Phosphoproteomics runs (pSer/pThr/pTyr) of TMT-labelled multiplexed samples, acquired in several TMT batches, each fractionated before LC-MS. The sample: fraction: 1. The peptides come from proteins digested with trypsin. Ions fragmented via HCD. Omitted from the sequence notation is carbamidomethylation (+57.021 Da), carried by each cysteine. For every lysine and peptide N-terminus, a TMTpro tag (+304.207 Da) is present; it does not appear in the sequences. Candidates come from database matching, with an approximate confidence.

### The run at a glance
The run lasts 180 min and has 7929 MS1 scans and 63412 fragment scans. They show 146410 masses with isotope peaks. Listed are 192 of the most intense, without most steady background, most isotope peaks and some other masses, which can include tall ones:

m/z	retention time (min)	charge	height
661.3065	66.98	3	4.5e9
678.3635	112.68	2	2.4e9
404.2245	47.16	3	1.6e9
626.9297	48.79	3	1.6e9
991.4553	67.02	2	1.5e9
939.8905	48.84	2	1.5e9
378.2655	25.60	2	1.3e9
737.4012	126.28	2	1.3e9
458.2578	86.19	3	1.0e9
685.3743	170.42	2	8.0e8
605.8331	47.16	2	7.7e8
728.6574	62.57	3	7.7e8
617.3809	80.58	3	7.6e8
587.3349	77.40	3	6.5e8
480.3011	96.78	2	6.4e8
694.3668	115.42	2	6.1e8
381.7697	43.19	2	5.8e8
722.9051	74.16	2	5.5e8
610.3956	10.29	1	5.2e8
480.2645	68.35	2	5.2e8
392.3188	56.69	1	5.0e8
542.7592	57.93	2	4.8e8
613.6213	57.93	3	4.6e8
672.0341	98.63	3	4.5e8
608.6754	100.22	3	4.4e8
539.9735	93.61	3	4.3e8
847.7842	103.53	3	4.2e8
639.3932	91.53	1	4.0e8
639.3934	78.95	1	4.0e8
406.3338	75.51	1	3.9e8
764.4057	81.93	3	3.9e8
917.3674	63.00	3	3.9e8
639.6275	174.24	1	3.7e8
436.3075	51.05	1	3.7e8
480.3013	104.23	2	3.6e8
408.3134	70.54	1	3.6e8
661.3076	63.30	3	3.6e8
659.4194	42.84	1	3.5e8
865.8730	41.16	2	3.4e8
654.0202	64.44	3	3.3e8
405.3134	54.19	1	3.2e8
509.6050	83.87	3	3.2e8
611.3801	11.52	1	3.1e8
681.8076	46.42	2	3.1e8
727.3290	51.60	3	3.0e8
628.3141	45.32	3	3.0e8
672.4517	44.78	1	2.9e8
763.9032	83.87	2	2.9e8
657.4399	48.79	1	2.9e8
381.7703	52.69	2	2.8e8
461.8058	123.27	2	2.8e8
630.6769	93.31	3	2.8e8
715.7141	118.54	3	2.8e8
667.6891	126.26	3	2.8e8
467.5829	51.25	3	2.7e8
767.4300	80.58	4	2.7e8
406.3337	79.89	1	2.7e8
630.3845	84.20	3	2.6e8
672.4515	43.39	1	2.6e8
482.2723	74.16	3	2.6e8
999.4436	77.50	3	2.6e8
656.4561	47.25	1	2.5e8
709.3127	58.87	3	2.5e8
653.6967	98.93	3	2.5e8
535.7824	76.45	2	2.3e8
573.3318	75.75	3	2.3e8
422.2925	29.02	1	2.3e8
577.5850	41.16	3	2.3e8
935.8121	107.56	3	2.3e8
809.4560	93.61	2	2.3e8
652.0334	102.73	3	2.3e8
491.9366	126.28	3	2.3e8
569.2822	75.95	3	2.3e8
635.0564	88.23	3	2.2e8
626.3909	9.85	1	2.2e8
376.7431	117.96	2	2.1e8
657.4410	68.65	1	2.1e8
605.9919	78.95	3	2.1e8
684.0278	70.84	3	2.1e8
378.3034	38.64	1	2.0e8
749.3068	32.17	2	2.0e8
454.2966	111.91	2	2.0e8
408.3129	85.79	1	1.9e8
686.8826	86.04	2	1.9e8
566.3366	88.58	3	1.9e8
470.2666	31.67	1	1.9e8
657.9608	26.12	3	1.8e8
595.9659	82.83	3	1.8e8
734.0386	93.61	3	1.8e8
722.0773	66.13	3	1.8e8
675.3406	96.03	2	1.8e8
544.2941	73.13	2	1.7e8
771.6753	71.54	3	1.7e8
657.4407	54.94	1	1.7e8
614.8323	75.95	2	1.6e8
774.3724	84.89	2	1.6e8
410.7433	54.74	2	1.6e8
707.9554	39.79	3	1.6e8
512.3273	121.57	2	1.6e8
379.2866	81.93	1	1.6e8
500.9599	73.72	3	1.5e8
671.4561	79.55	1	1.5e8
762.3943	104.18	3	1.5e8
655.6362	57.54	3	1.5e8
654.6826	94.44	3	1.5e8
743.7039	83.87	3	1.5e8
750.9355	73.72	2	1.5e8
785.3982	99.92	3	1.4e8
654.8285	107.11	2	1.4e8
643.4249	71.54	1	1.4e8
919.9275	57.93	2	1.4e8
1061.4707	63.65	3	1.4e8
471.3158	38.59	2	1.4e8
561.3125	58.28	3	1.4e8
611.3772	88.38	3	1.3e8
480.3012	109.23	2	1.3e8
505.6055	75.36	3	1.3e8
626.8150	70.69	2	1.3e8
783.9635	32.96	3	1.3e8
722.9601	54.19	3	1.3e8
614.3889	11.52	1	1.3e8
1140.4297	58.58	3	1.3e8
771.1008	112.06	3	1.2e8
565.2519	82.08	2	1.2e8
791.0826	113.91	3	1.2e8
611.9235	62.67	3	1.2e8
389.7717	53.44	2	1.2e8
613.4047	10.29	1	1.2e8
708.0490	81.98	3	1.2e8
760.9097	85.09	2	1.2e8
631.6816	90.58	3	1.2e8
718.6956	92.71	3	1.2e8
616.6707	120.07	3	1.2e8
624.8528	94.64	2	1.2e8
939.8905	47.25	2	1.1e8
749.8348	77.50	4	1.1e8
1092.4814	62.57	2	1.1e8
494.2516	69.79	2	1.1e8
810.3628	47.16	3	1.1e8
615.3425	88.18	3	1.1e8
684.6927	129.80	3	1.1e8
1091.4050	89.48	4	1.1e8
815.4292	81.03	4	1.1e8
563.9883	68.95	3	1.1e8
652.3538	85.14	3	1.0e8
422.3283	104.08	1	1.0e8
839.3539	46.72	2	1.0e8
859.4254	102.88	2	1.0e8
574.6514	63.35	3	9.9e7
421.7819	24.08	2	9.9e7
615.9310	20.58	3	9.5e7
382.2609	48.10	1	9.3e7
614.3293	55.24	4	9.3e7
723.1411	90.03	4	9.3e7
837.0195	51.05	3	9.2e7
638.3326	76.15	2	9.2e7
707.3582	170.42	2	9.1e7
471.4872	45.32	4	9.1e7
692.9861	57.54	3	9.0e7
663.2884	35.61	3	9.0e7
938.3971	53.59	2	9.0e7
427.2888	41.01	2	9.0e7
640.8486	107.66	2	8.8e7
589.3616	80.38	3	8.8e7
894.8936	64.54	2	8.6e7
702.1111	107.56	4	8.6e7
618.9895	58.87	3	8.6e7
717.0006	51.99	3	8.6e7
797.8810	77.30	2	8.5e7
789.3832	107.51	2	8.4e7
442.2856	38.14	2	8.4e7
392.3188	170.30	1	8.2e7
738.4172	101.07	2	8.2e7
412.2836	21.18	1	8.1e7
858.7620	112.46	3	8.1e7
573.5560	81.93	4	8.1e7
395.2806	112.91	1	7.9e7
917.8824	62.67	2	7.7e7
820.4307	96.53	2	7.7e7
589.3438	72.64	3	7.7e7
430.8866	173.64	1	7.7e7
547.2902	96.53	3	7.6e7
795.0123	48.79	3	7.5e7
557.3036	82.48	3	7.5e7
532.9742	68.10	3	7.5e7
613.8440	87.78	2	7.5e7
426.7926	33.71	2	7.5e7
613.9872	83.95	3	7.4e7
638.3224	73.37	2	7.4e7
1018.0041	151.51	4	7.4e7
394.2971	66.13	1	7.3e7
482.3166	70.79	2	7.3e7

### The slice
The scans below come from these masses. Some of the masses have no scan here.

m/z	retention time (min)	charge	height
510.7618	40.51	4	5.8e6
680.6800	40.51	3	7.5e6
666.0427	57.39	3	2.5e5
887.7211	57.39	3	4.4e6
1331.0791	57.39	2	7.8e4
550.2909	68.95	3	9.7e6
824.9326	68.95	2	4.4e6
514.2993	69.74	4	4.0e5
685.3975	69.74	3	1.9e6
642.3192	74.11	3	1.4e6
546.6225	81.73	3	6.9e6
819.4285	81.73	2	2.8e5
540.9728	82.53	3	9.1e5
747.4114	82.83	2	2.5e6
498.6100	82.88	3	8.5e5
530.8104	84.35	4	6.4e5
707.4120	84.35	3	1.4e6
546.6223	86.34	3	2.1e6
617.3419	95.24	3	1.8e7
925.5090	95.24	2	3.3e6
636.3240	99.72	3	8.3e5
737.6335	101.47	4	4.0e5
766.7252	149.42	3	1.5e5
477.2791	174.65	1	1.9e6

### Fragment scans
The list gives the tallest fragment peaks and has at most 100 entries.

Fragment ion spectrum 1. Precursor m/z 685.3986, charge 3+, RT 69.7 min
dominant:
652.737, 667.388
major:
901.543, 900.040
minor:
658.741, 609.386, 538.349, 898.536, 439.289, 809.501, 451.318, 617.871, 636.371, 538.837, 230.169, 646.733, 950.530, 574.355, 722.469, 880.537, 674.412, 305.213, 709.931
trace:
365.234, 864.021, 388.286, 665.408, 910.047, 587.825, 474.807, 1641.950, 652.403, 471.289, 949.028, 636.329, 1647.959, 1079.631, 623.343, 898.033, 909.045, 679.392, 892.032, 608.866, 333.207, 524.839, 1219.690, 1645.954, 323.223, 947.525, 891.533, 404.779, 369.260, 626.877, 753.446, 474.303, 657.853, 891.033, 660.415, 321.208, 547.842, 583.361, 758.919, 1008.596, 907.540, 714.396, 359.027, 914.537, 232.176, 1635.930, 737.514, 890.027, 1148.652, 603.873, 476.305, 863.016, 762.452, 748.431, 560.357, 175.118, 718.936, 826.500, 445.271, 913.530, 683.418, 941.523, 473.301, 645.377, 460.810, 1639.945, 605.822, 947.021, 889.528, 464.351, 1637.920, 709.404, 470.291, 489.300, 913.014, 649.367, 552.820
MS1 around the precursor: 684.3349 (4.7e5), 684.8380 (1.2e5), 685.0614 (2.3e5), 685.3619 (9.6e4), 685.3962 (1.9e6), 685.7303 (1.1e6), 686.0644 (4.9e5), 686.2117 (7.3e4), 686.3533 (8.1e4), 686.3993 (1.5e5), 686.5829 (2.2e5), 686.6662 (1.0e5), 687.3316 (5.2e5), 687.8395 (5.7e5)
First choice: KAS[Phospho]AQASLASK
ID confidence: 99%
Explained peaks: cleaved tag 305.21, b1^2 369.26, b2^2 404.78, b3-H3PO4^2 439.29, y1 451.32, b4-H3PO4^2 474.81, y2 538.35, b5-H3PO4^2 538.84, b6-H3PO4^2 574.36, b5^2 587.83, y3 609.39, b7-H3PO4^2 617.87, b6^2 623.34, parent-H3PO4^3 652.74, b7-H2O^2 657.85, b8-H3PO4^2 674.41, parent-H2O^3 679.39, b9-H3PO4^2 709.93, b8-H2O^2 714.40, y4 722.47, b1 737.51, b10-H3PO4^2 753.45, b9^2 758.92, y5 809.50, y6 880.54, y7 1008.60, y8 1079.63, y9-H3PO4 1148.65, y10-H3PO4 1219.69

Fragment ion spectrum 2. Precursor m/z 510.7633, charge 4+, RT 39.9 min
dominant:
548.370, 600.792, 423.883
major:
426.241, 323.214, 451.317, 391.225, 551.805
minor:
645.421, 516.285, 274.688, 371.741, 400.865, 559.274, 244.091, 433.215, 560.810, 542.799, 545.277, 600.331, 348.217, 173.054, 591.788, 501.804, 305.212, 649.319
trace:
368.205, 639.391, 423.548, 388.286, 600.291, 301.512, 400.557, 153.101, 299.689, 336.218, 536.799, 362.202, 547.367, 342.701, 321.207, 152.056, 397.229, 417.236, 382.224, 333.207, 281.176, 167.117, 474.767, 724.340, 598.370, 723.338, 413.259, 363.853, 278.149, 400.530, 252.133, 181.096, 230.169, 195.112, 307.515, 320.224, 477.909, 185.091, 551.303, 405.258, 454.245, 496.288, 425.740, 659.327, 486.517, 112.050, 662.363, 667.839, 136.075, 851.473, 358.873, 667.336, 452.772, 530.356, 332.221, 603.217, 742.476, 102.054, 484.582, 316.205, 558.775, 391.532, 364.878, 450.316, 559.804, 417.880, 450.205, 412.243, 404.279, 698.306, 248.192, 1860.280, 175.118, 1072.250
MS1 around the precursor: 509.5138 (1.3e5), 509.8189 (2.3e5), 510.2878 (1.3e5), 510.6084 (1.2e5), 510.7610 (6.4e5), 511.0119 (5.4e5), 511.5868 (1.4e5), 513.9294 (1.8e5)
First choice: HRPSS[Phospho]PAT[Phospho]PPPK
ID confidence: 90%
Other contenders: HRPS[Phospho]SPAT[Phospho]PPPK, 10%
Positional isomers that this scan does not fully resolve.
Explained peaks, assuming the first: int(PP-CO) 167.12, int(PS) 185.09, int(PP) 195.11, y2^2 274.69, b2^2 299.69, cleaved tag 305.21, y3^2 323.21, b3^2 348.22, y4^2 371.74, y5-H3PO4^2 413.26, b5-H3PO4^2 426.24, y1 451.32, b6-H3PO4^2 474.77, y2-H2O 530.36, y2 548.37, b7^2 559.27, b2 598.37, b8-H3PO4^2 600.79, y3 645.42, b9-H3PO4^2 649.32, b9^2 698.31, y4 742.48, b5-H3PO4 851.47

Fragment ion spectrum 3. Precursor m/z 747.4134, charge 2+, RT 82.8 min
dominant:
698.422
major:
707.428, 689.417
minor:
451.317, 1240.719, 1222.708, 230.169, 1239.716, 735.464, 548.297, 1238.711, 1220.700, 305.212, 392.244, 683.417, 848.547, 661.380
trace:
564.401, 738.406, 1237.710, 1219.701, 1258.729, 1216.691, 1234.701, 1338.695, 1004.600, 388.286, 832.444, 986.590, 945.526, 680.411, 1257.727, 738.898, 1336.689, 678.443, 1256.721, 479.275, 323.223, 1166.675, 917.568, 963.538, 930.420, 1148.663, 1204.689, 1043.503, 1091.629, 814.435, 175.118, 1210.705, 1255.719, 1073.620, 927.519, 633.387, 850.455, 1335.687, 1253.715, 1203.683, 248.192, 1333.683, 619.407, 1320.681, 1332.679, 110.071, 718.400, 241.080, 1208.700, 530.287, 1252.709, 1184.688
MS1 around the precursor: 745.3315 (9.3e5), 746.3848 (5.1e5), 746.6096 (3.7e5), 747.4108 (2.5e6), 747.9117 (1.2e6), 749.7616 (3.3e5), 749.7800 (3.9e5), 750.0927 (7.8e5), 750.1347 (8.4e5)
First choice: SSS[Phospho]LGNLK
ID confidence: 98%
Explained peaks: cleaved tag 305.21, b1 392.24, y1 451.32, b2 479.28, b3-H3PO4 548.30, y2 564.40, b4-H3PO4 661.38, y3 678.44, parent-H3PO4^2 698.42, b5-H3PO4 718.40, y4 735.46, parent-H2O^2 738.41, parent-NH3^2 738.90, b6-H3PO4 832.44, y5 848.55, y6-H3PO4 917.57, b6 930.42, b7-H3PO4 945.53, y7-H3PO4 1004.60, b7 1043.50

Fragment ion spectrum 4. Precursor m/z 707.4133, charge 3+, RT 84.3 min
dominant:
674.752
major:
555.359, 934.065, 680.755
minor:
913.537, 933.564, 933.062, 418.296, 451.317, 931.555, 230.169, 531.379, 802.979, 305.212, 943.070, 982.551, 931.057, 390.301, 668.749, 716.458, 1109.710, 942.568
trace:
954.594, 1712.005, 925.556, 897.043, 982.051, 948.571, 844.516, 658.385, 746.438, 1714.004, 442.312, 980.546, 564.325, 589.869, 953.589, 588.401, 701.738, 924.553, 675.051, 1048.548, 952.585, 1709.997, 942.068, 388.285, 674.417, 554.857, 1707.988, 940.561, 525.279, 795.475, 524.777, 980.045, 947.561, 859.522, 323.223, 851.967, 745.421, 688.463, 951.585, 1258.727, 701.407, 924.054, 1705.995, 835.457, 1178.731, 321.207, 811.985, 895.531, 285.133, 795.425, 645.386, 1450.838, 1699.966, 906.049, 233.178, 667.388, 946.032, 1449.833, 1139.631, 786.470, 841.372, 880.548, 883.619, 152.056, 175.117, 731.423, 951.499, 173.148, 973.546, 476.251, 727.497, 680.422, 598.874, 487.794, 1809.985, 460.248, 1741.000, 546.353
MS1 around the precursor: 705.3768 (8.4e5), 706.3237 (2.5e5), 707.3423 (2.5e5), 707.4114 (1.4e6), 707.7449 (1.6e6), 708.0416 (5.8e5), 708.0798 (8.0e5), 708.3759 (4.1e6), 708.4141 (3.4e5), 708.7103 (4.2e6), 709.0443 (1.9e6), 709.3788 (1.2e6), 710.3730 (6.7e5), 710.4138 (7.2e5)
First choice: ILGQQS[Phospho]PEKK
ID confidence: 99%
Explained peaks: cleaved tag 305.21, a1 390.30, b1 418.30, y2^2 442.31, y1 451.32, b2 531.38, y4-H2O^2 546.35, y4^2 555.36, b3 588.40, y5-H3PO4^2 589.87, parent-H3PO4^3 674.75, a4 688.46, parent-H2O^3 701.41, parent-NH3^3 701.74, b4 716.46, y8-H3PO4^2 746.44, b9-H3PO4^2 786.47, y8^2 795.43, y9-H3PO4^2 802.98, b9^2 835.46, b5 844.52, y9^2 851.97, y2 883.62, b6-H3PO4 913.54, y4 1109.71, b8-H3PO4 1139.63, y5-H3PO4 1178.73

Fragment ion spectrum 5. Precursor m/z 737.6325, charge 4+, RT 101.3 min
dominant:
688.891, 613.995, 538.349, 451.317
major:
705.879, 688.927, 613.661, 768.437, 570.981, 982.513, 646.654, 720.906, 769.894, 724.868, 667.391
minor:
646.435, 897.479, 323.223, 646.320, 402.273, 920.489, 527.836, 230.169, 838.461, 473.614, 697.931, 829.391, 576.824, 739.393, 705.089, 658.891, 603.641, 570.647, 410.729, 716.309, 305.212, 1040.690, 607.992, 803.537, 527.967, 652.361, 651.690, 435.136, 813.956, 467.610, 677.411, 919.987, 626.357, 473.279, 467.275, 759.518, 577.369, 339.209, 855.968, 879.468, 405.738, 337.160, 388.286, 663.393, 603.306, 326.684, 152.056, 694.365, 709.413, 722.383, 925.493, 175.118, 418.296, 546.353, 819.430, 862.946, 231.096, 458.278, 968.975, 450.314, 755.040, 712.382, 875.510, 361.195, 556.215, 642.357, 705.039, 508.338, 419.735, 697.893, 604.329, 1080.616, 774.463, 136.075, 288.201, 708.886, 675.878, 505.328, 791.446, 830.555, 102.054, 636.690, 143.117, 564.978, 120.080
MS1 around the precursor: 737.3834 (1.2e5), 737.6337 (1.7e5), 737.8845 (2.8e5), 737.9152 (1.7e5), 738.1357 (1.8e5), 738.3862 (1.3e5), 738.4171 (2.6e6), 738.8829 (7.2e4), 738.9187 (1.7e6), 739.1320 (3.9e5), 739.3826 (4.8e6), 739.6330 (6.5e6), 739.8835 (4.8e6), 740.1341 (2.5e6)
First choice: SLM[Oxidation]SVSGIESVNGDVPAT[Phospho]PVKR
ID confidence: 85%
Explained peaks: immonium E 102.05, y1 175.12, cleaved tag 305.21, y4^2 402.27, b2 505.33, y7-H3PO4^2 527.84, y7^2 576.82, y8-H3PO4^2 577.37, y8^2 626.36, b3 652.36, y10-H3PO4^2 663.39, y10^2 712.38, b4 739.39, b5-CH4SO 774.46, y4 803.54, b5 838.46, b6 925.49, b7 982.51

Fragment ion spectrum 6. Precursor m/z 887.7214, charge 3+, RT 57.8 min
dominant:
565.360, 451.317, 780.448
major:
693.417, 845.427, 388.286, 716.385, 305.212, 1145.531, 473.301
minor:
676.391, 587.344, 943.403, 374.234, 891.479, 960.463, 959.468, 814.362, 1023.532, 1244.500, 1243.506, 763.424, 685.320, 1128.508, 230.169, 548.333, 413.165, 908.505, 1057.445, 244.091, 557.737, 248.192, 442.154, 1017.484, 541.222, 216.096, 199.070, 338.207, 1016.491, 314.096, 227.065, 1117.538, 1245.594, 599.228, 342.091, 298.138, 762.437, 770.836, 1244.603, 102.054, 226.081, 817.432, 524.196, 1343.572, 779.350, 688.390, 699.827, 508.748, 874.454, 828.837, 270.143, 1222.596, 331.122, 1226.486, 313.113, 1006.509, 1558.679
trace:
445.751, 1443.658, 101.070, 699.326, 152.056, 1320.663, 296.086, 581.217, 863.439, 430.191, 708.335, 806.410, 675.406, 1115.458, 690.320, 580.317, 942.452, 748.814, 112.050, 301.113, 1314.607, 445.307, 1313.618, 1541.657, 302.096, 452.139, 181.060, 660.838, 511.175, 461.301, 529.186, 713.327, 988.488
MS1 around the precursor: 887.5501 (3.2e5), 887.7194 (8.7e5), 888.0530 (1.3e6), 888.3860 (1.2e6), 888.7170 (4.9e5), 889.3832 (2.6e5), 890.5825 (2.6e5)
First choice: S[Phospho]VNEENGEVS[Phospho]EDQSQNK
ID confidence: 99%
Explained peaks: immonium Q 101.07, immonium E 102.05, int(QS) 216.10, int(NE-H2O) 226.08, int(NE) 244.09, int(ENG) 301.11, cleaved tag 305.21, int(DQS-H2O) 313.11, int(DQS) 331.12, y5-H2O^2 445.75, y1 451.32, b2-H3PO4 473.30, y2-NH3 548.33, y2 565.36, b3-H3PO4 587.34, y9-H3PO4^2 660.84, y3-H2O 675.41, y3-NH3 676.39, b3 685.32, y3 693.42, b4-H3PO4 716.39, y4-H2O 762.44, y4-NH3 763.42, y4 780.45, b4 814.36, b5-H3PO4 845.43, y5-NH3 891.48, y5 908.51, b5 943.40, b6-H3PO4 959.47, b6-H3PO4 isotope 960.46, y6-NH3 1006.51, b7-H3PO4 1016.49, y6 1023.53, b6 1057.45, b8-H3PO4 1145.53, b8-NH3 1226.49, b8 1243.51, b8 isotope 1244.50, b9-H3PO4 1244.60, y9-H3PO4 1320.66

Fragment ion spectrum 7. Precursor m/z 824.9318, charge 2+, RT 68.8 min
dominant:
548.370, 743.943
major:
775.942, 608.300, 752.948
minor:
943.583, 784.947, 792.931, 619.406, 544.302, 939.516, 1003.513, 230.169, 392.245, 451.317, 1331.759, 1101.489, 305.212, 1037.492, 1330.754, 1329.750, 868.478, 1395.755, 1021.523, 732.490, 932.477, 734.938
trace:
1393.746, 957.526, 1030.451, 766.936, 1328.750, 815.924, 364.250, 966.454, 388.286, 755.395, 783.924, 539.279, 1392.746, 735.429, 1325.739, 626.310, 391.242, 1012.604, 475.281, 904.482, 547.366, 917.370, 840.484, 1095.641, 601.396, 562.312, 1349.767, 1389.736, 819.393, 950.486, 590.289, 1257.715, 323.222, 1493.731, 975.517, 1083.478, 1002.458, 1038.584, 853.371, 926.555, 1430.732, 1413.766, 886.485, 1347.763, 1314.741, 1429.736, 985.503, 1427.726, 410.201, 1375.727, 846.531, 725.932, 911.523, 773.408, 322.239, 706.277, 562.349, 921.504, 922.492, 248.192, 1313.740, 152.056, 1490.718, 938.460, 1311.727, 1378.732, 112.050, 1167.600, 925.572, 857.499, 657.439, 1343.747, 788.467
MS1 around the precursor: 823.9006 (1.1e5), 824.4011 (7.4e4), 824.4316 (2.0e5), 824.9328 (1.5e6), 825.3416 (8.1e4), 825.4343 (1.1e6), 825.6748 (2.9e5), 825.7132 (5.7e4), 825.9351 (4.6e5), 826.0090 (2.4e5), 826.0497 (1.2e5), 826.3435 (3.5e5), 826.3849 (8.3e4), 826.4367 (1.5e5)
First choice: SM[Oxidation]S[Phospho]PNLAPK
ID confidence: 99%
Explained peaks: cleaved tag 305.21, a1 364.25, b1 392.25, y1 451.32, b2-CH4SO 475.28, b2 539.28, y2 548.37, y3-H2O 601.40, b3-H3PO4 608.30, y3 619.41, b3 706.28, y4 732.49, parent-H3PO4^2 775.94, parent-CH4SO^2 792.93, parent-H2O^2 815.92, b5-H3PO4 819.39, y5 846.53, b5-CH4SO 853.37, b5 917.37, y6-NH3 926.56, b6-H3PO4 932.48, y6 943.58, b6-CH4SO 966.45, a6 1002.46, b7-H3PO4 1003.51, y7-H3PO4 1012.60, b6 1030.45, b7-CH4SO 1037.49, b7-H2O 1083.48, b7 1101.49

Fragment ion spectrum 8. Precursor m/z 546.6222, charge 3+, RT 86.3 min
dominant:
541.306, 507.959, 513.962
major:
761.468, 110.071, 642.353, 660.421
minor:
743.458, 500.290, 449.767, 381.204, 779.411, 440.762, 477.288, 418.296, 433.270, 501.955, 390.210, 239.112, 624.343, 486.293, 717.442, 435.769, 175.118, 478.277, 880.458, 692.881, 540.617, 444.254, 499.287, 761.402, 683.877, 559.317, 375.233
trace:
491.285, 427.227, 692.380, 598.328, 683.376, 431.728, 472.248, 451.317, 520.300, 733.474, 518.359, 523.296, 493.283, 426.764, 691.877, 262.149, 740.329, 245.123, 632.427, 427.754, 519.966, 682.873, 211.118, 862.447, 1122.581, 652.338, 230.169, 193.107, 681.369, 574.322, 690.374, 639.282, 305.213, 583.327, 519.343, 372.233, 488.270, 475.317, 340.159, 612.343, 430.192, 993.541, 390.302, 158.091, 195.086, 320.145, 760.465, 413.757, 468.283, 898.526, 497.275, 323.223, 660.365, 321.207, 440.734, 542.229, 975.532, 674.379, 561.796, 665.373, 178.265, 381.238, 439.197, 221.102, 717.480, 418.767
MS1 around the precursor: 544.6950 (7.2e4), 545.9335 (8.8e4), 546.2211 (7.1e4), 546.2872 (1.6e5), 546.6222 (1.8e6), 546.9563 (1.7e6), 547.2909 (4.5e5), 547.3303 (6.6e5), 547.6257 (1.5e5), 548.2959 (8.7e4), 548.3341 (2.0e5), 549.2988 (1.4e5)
First choice: LELTHTPS[Phospho]ISR
ID confidence: 99%
Explained peaks: immonium H 110.07, y1-NH3 158.09, y1 175.12, int(TH-CO) 211.12, int(TH-H2O) 221.10, int(TH) 239.11, y2-NH3 245.12, y2 262.15, cleaved tag 305.21, y5^2 320.15, int(THT) 340.16, y3 375.23, y7-H3PO4^2 390.21, a1 390.30, b1 418.30, y7-H2O^2 430.19, y7^2 439.20, y8-H3PO4^2 440.73, b5-H2O^2 440.76, y4-H3PO4 444.25, b5^2 449.77, b6-H2O^2 491.29, y9-H3PO4^2 497.28, b6^2 500.29, parent-H3PO4^3 513.96, a2 519.34, parent-H2O^3 540.62, y5-H3PO4 541.31, y4 542.23, y10-H3PO4^2 561.80, b8-H3PO4^2 583.33, a3 632.43, y5 639.28, y6-H3PO4 642.35, b3 660.42, a4 733.47, y6 740.33, b4-H2O 743.46, b4 761.47, y7-H3PO4 779.41, y8-H3PO4 880.46, b5 898.53, y9-H3PO4 993.54, y10-H3PO4 1122.58

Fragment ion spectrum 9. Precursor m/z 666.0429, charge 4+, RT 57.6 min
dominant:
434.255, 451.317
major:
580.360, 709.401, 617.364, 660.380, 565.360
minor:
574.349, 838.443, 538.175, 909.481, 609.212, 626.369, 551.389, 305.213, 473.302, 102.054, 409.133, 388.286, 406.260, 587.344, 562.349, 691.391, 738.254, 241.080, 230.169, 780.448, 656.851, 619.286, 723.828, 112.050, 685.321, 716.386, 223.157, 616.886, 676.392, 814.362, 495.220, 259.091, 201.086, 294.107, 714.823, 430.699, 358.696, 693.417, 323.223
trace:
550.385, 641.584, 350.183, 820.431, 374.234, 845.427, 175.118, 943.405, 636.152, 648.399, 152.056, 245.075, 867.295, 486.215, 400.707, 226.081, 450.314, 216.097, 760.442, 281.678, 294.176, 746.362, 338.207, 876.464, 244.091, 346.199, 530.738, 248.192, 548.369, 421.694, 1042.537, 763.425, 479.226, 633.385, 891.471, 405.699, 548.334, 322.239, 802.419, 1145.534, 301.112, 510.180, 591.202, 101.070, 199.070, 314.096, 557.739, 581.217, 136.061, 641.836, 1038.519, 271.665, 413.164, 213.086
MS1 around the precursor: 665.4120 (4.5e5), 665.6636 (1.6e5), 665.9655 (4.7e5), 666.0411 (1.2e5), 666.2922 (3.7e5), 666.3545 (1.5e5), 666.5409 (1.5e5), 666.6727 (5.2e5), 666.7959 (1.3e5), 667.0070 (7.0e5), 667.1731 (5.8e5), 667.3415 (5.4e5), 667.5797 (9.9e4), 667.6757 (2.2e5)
Same neutral mass as scan 6, at another charge and at about the same time. The peaks in common include that scan's b3, b4, b5, y1, y2, y3 and y4.
First choice: S[Phospho]VNEENGEVS[Phospho]EDQSQNK
ID confidence: 98%
Explained peaks: immonium Q 101.07, immonium E 102.05, int(ENG) 301.11, cleaved tag 305.21, y1 451.32, b2-H3PO4 473.30, y2-NH3 548.33, y2 565.36, b3-H3PO4 587.34, y3-NH3 676.39, b3 685.32, y3 693.42, b4-H3PO4 716.39, y4-NH3 763.43, y4 780.45, b4 814.36, b5-H3PO4 845.43, b5 943.41, b8-H3PO4 1145.53

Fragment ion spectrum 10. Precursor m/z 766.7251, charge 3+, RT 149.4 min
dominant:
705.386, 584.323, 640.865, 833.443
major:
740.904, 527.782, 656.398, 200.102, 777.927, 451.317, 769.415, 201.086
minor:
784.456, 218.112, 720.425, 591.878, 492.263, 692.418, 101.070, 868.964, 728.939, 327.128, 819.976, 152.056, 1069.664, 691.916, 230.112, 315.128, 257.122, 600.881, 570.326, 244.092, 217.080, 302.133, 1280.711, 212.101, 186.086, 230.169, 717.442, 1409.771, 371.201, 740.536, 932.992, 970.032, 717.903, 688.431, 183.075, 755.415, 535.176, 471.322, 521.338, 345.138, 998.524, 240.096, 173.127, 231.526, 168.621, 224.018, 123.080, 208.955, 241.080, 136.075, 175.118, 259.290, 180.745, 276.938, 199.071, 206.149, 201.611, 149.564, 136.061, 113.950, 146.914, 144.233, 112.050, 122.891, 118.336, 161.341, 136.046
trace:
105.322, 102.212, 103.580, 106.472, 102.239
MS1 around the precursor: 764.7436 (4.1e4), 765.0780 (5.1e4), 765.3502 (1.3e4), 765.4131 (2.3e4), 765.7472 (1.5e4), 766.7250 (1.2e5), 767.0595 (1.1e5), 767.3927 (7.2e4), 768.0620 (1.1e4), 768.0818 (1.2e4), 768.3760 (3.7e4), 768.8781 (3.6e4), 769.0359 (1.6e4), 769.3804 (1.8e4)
First choice: IRS[Phospho]IEALLEAGQAQDTQA
ID confidence: 99%
Explained peaks: immonium Q 101.07, int(GQ) 186.09, int(DT-H2O) 199.07, y2-H2O 200.10, y2-NH3 201.09, int(TQ-H2O) 212.10, int(DT) 217.08, y2 218.11, int(TQ) 230.11, int(QD) 244.09, int(AGQ) 257.12, y3-NH3 302.13, int(AQD) 315.13, int(QDT-H2O) 327.13, int(QDT) 345.14, b3^2 371.20, b5^2 492.26, b6^2 527.78, b7^2 584.32, b8-H3PO4^2 591.88, b8^2 640.87, b9-H3PO4^2 656.40, b10-H3PO4^2 691.92, b10-H3PO4^2 isotope 692.42, b9^2 705.39, b11-H3PO4^2 720.43, b10^2 740.90, b11^2 769.42, b12-H3PO4^2 784.46, b13-H3PO4^2 819.98, b12^2 833.44, b13^2 868.96, b14^2 932.99, b7-H3PO4 1069.66, b9 1409.77

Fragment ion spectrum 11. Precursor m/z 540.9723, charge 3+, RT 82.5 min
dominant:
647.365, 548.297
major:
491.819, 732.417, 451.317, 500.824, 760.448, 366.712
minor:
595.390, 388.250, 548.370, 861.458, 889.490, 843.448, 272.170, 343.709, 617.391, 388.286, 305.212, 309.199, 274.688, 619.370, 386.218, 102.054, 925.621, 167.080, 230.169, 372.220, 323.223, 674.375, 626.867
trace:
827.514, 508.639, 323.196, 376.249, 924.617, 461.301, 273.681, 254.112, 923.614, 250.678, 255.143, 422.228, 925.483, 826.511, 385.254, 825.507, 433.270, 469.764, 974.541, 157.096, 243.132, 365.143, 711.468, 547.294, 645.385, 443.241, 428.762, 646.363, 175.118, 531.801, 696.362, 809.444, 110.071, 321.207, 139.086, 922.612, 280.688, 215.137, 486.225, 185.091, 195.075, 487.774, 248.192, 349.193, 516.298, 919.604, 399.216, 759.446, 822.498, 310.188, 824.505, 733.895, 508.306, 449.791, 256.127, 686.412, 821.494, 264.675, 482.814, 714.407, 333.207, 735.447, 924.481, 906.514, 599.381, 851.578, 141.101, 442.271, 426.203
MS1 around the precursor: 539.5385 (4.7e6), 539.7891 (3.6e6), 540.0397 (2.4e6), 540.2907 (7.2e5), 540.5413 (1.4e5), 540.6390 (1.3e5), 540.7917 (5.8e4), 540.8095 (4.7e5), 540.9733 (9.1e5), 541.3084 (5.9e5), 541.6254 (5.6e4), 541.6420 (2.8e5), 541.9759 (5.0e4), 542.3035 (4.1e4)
First choice: AGDVLEDS[Dehydrated]PK
ID confidence: 90%
Explained peaks: immonium E 102.05, int(S[Dehydrated]P-CO) 139.09, int(S[Dehydrated]P) 167.08, int(LE-CO) 215.14, int(LE) 243.13, y2^2 274.69, cleaved tag 305.21, y3^2 309.20, y4^2 366.71, b1 376.25, y5-H2O^2 422.23, b2 433.27, y1 451.32, y6^2 487.77, b3 548.30, y2 548.37, y3-H2O 599.38, y3 617.39, a4 619.37, b4 647.37, y4-H2O 714.41, y4 732.42, b5 760.45, y5-H2O 843.45, y5 861.46, b6 889.49, y6 974.54

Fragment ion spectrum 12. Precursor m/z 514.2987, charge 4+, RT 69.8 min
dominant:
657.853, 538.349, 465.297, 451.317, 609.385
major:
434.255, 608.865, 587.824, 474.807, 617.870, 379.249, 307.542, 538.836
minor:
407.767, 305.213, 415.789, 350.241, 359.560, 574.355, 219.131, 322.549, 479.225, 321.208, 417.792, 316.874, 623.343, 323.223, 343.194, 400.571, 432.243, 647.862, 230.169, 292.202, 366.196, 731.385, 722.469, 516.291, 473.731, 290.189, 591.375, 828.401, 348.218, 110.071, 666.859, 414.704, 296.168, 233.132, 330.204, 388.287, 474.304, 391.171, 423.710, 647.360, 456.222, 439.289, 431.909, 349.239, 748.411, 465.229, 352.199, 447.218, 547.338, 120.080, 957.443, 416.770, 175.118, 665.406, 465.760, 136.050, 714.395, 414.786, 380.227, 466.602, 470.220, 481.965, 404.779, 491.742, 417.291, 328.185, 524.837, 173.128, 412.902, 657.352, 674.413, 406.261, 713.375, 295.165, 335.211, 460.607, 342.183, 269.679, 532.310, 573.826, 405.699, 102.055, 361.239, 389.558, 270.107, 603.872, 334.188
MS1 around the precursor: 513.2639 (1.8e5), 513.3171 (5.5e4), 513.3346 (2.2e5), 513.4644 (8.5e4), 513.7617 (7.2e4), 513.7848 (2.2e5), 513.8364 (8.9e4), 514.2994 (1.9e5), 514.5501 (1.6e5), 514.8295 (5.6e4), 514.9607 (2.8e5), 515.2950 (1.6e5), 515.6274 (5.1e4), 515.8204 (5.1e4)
The same neutral mass as scan 1, at another charge and at about the same time. Recurring here: scan 1's b2^2, b5^2, b6^2, y1, y2, y3 and y4.
First choice: KAS[Phospho]AQASLASK
ID confidence: 99%
Explained peaks: y2^2 269.68, cleaved tag 305.21, int(ASLA) 343.19, b2^2 404.78, b3-H3PO4^2 439.29, y1 451.32, b4-H3PO4^2 474.81, y2 538.35, b5-H3PO4^2 538.84, b6-H3PO4^2 574.36, b5^2 587.82, y3-H2O 591.38, y3 609.39, b7-H3PO4^2 617.87, b6^2 623.34, b7-H2O^2 657.85, b7^2 666.86, b8-H3PO4^2 674.41, b8-H2O^2 714.40, y4 722.47

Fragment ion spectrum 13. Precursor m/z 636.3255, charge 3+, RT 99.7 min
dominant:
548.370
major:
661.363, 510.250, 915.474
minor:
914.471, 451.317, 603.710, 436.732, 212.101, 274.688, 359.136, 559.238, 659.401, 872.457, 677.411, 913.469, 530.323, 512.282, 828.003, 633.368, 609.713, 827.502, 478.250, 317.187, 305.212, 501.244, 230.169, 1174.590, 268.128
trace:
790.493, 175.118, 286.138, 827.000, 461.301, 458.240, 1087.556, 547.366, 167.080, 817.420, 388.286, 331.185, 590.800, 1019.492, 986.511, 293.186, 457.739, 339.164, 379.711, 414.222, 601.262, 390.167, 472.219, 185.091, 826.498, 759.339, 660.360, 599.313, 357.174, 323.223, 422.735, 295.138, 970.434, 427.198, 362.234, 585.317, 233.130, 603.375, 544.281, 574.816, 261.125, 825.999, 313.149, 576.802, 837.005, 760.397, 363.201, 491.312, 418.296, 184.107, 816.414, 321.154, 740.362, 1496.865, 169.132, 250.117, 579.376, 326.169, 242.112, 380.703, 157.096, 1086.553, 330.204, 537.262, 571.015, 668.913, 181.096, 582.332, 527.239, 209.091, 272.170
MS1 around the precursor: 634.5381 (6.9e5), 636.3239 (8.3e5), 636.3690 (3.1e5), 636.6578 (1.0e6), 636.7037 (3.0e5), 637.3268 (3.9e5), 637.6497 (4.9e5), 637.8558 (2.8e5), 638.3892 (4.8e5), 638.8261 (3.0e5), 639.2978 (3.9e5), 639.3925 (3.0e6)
First choice: GVS[Phospho]MPNM[Oxidation]LEPK
ID confidence: 99%
Explained peaks: y2^2 274.69, cleaved tag 305.21, y3-H2O^2 330.20, int(PNM[Oxidation]) 359.14, b1 362.23, int(M[Oxidation]LE) 390.17, y1 451.32, b2 461.30, int(PNM[Oxidation]L) 472.22, b3-H3PO4 530.32, y2 548.37, y7^2 574.82, int(PNM[Oxidation]LE) 601.26, y3-H2O 659.40, b4-H3PO4 661.36, y3 677.41, b4 759.34, y4 790.49, b6-H3PO4 872.46, b6 970.43, b7-H3PO4 1019.49

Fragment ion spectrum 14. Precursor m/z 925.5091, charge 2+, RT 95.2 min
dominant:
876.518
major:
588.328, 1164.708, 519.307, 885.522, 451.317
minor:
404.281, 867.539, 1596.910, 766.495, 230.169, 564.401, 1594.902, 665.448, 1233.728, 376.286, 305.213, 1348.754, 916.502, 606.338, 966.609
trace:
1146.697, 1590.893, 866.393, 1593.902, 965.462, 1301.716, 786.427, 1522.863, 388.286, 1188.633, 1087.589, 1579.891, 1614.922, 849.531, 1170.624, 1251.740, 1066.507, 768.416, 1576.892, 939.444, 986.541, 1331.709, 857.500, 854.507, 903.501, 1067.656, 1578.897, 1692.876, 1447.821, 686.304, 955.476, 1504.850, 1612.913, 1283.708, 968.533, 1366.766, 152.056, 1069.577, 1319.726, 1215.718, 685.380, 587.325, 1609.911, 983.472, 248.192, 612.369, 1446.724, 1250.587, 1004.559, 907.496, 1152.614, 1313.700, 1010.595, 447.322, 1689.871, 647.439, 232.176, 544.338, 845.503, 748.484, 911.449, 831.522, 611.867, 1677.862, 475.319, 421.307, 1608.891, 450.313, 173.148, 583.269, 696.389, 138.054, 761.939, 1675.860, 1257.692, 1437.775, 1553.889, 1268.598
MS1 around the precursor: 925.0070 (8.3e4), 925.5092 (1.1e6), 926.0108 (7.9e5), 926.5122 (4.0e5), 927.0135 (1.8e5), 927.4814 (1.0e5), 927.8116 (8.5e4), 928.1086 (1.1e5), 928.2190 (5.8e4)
First choice: VDS[Phospho]PTVTTTLK
ID confidence: 99%
Explained peaks: cleaved tag 305.21, a1 376.29, b1 404.28, y1 451.32, b2 519.31, y2 564.40, b3-H3PO4 588.33, y3-H2O 647.44, y3 665.45, b4-H3PO4 685.38, b3 686.30, y4-H2O 748.48, y4 766.50, b5-H3PO4 786.43, y5-H2O 849.53, b5-H2O 866.39, y5 867.54, parent-H3PO4^2 876.52, parent-H2O^2 916.50, a6 955.48, b6-H2O 965.46, y6 966.61, b6 983.47, b7-H3PO4 986.54, b7-H2O 1066.51, y7 1067.66, b8-H3PO4 1087.59, y8-H2O 1146.70, y8 1164.71, b9-H3PO4 1188.63, y9-H3PO4 1233.73, b9-H2O 1268.60, b10-H3PO4 1301.72, y9-H2O 1313.70, y9 1331.71, y10-H3PO4 1348.75, y10 1446.72

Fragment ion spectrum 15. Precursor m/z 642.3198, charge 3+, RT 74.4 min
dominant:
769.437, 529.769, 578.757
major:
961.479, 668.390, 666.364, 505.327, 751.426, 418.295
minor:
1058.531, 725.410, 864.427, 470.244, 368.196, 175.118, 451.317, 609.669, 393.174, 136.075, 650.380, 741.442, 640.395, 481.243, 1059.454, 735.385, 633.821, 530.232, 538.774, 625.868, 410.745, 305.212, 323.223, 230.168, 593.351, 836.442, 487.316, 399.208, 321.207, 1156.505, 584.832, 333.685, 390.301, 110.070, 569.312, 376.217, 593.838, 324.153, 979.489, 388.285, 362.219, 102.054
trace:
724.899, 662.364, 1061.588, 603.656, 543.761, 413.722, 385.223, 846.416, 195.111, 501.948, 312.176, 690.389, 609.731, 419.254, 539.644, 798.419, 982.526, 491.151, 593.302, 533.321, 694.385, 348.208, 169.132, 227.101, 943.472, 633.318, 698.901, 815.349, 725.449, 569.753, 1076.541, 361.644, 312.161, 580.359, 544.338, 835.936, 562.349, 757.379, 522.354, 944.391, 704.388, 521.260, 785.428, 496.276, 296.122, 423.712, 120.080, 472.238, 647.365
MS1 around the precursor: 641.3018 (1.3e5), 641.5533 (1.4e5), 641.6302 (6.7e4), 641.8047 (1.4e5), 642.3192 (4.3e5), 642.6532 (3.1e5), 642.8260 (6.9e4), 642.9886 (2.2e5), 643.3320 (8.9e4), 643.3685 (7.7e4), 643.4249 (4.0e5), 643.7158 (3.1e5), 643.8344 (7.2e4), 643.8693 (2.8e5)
First choice: ISYTPPES[Phospho]PVASHR
ID confidence: 99%
Explained peaks: immonium E 102.05, immonium H 110.07, immonium Y 136.08, y1 175.12, int(PP) 195.11, int(PE) 227.10, cleaved tag 305.21, y2 312.18, int(PPE) 324.15, y6^2 333.69, y7-H3PO4^2 368.20, a1 390.30, y3 399.21, b1 418.30, y4 470.24, y9-H3PO4^2 481.24, b2-H2O 487.32, int(PPES[Phospho]) 491.15, b2 505.33, y10-H3PO4^2 529.77, y9^2 530.23, y5 569.31, y10-H2O^2 569.75, y10^2 578.76, a3 640.40, b3-H2O 650.38, y6 666.36, b3 668.39, y7-H3PO4 735.39, a4 741.44, b4-H2O 751.43, b4 769.44, y7-H2O 815.35, y8-H3PO4 864.43, y8-H2O 944.39, y9-H3PO4 961.48, y10-H3PO4 1058.53, y9 1059.45, y10 1156.51

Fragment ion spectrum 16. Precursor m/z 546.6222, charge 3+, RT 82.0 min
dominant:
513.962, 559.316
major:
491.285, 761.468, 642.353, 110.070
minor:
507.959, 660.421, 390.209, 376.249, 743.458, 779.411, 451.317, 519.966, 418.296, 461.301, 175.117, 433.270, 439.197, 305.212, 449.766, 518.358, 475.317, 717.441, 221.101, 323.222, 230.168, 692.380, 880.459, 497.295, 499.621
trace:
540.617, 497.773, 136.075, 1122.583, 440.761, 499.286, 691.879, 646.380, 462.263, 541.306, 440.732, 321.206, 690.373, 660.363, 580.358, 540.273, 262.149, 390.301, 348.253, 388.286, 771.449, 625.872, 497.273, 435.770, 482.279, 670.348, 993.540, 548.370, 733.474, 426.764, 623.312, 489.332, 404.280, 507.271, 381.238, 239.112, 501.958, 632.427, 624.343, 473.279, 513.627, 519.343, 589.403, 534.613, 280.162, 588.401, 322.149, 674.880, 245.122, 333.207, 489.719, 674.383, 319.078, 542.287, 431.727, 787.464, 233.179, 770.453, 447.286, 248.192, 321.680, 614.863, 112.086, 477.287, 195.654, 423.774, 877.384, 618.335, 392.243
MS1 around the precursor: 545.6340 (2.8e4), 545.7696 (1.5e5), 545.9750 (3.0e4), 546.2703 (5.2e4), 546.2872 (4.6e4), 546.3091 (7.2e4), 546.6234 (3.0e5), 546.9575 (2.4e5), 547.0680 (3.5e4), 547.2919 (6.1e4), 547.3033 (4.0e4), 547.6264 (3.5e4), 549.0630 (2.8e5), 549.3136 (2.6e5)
The same precursor as scan 8, but 4 min earlier. A modification may sit on another residue here, which would move the fragments between the two sites. Shared peaks include scan 8's b1, b3, b4, b5^2, y1, y2 and y7^2.
First choice: LELTHT[Phospho]PSISR
ID confidence: 99%
Explained peaks: immonium H 110.07, immonium R-NH3 112.09, y1 175.12, int(TH-H2O) 221.10, int(TH) 239.11, y2-NH3 245.12, y2 262.15, y5^2 280.16, cleaved tag 305.21, int(HT[Phospho]) 319.08, y6-H3PO4^2 321.68, y7-H3PO4^2 390.21, a1 390.30, b1 418.30, y7^2 439.20, y8-H3PO4^2 440.73, b5-H2O^2 440.76, b5^2 449.77, y4 462.26, y8^2 489.72, b6-H3PO4^2 491.29, y9-H3PO4^2 497.27, parent-H3PO4^3 513.96, a2 519.34, b6^2 540.27, parent-H2O^3 540.62, y5-H2O 541.31, y5-NH3 542.29, y5 559.32, b8-H2O^2 623.31, a3 632.43, y6-H3PO4 642.35, b3 660.42, a4 733.47, b4-H2O 743.46, b4 761.47, y7-H3PO4 779.41, y7 877.38, y8-H3PO4 880.46, y9-H3PO4 993.54, y10-H3PO4 1122.58

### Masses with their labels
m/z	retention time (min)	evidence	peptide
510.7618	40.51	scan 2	HRPSS[Phospho]PAT[Phospho]PPPK (site uncertain)
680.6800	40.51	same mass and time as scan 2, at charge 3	HRPSS[Phospho]PAT[Phospho]PPPK (site uncertain)
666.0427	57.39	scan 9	S[Phospho]VNEENGEVS[Phospho]EDQSQNK
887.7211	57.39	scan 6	S[Phospho]VNEENGEVS[Phospho]EDQSQNK
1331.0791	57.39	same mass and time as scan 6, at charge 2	S[Phospho]VNEENGEVS[Phospho]EDQSQNK
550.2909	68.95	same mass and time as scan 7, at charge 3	SM[Oxidation]S[Phospho]PNLAPK
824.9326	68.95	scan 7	SM[Oxidation]S[Phospho]PNLAPK
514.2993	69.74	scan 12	KAS[Phospho]AQASLASK
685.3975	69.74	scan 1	KAS[Phospho]AQASLASK
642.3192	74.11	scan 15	ISYTPPES[Phospho]PVASHR
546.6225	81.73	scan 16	LELTHT[Phospho]PSISR
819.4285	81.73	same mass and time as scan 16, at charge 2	LELTHT[Phospho]PSISR
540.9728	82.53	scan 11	AGDVLEDS[Dehydrated]PK
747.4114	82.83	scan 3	SSS[Phospho]LGNLK
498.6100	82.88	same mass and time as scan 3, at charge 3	SSS[Phospho]LGNLK
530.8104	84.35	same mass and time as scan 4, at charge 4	ILGQQS[Phospho]PEKK
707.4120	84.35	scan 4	ILGQQS[Phospho]PEKK
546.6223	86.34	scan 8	LELTHTPS[Phospho]ISR
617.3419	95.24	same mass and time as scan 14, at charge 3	VDS[Phospho]PTVTTTLK
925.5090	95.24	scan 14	VDS[Phospho]PTVTTTLK
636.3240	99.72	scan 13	GVS[Phospho]MPNM[Oxidation]LEPK
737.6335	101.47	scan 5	SLM[Oxidation]SVSGIESVNGDVPAT[Phospho]PVKR
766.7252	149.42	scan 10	IRS[Phospho]IEALLEAGQAQDTQA
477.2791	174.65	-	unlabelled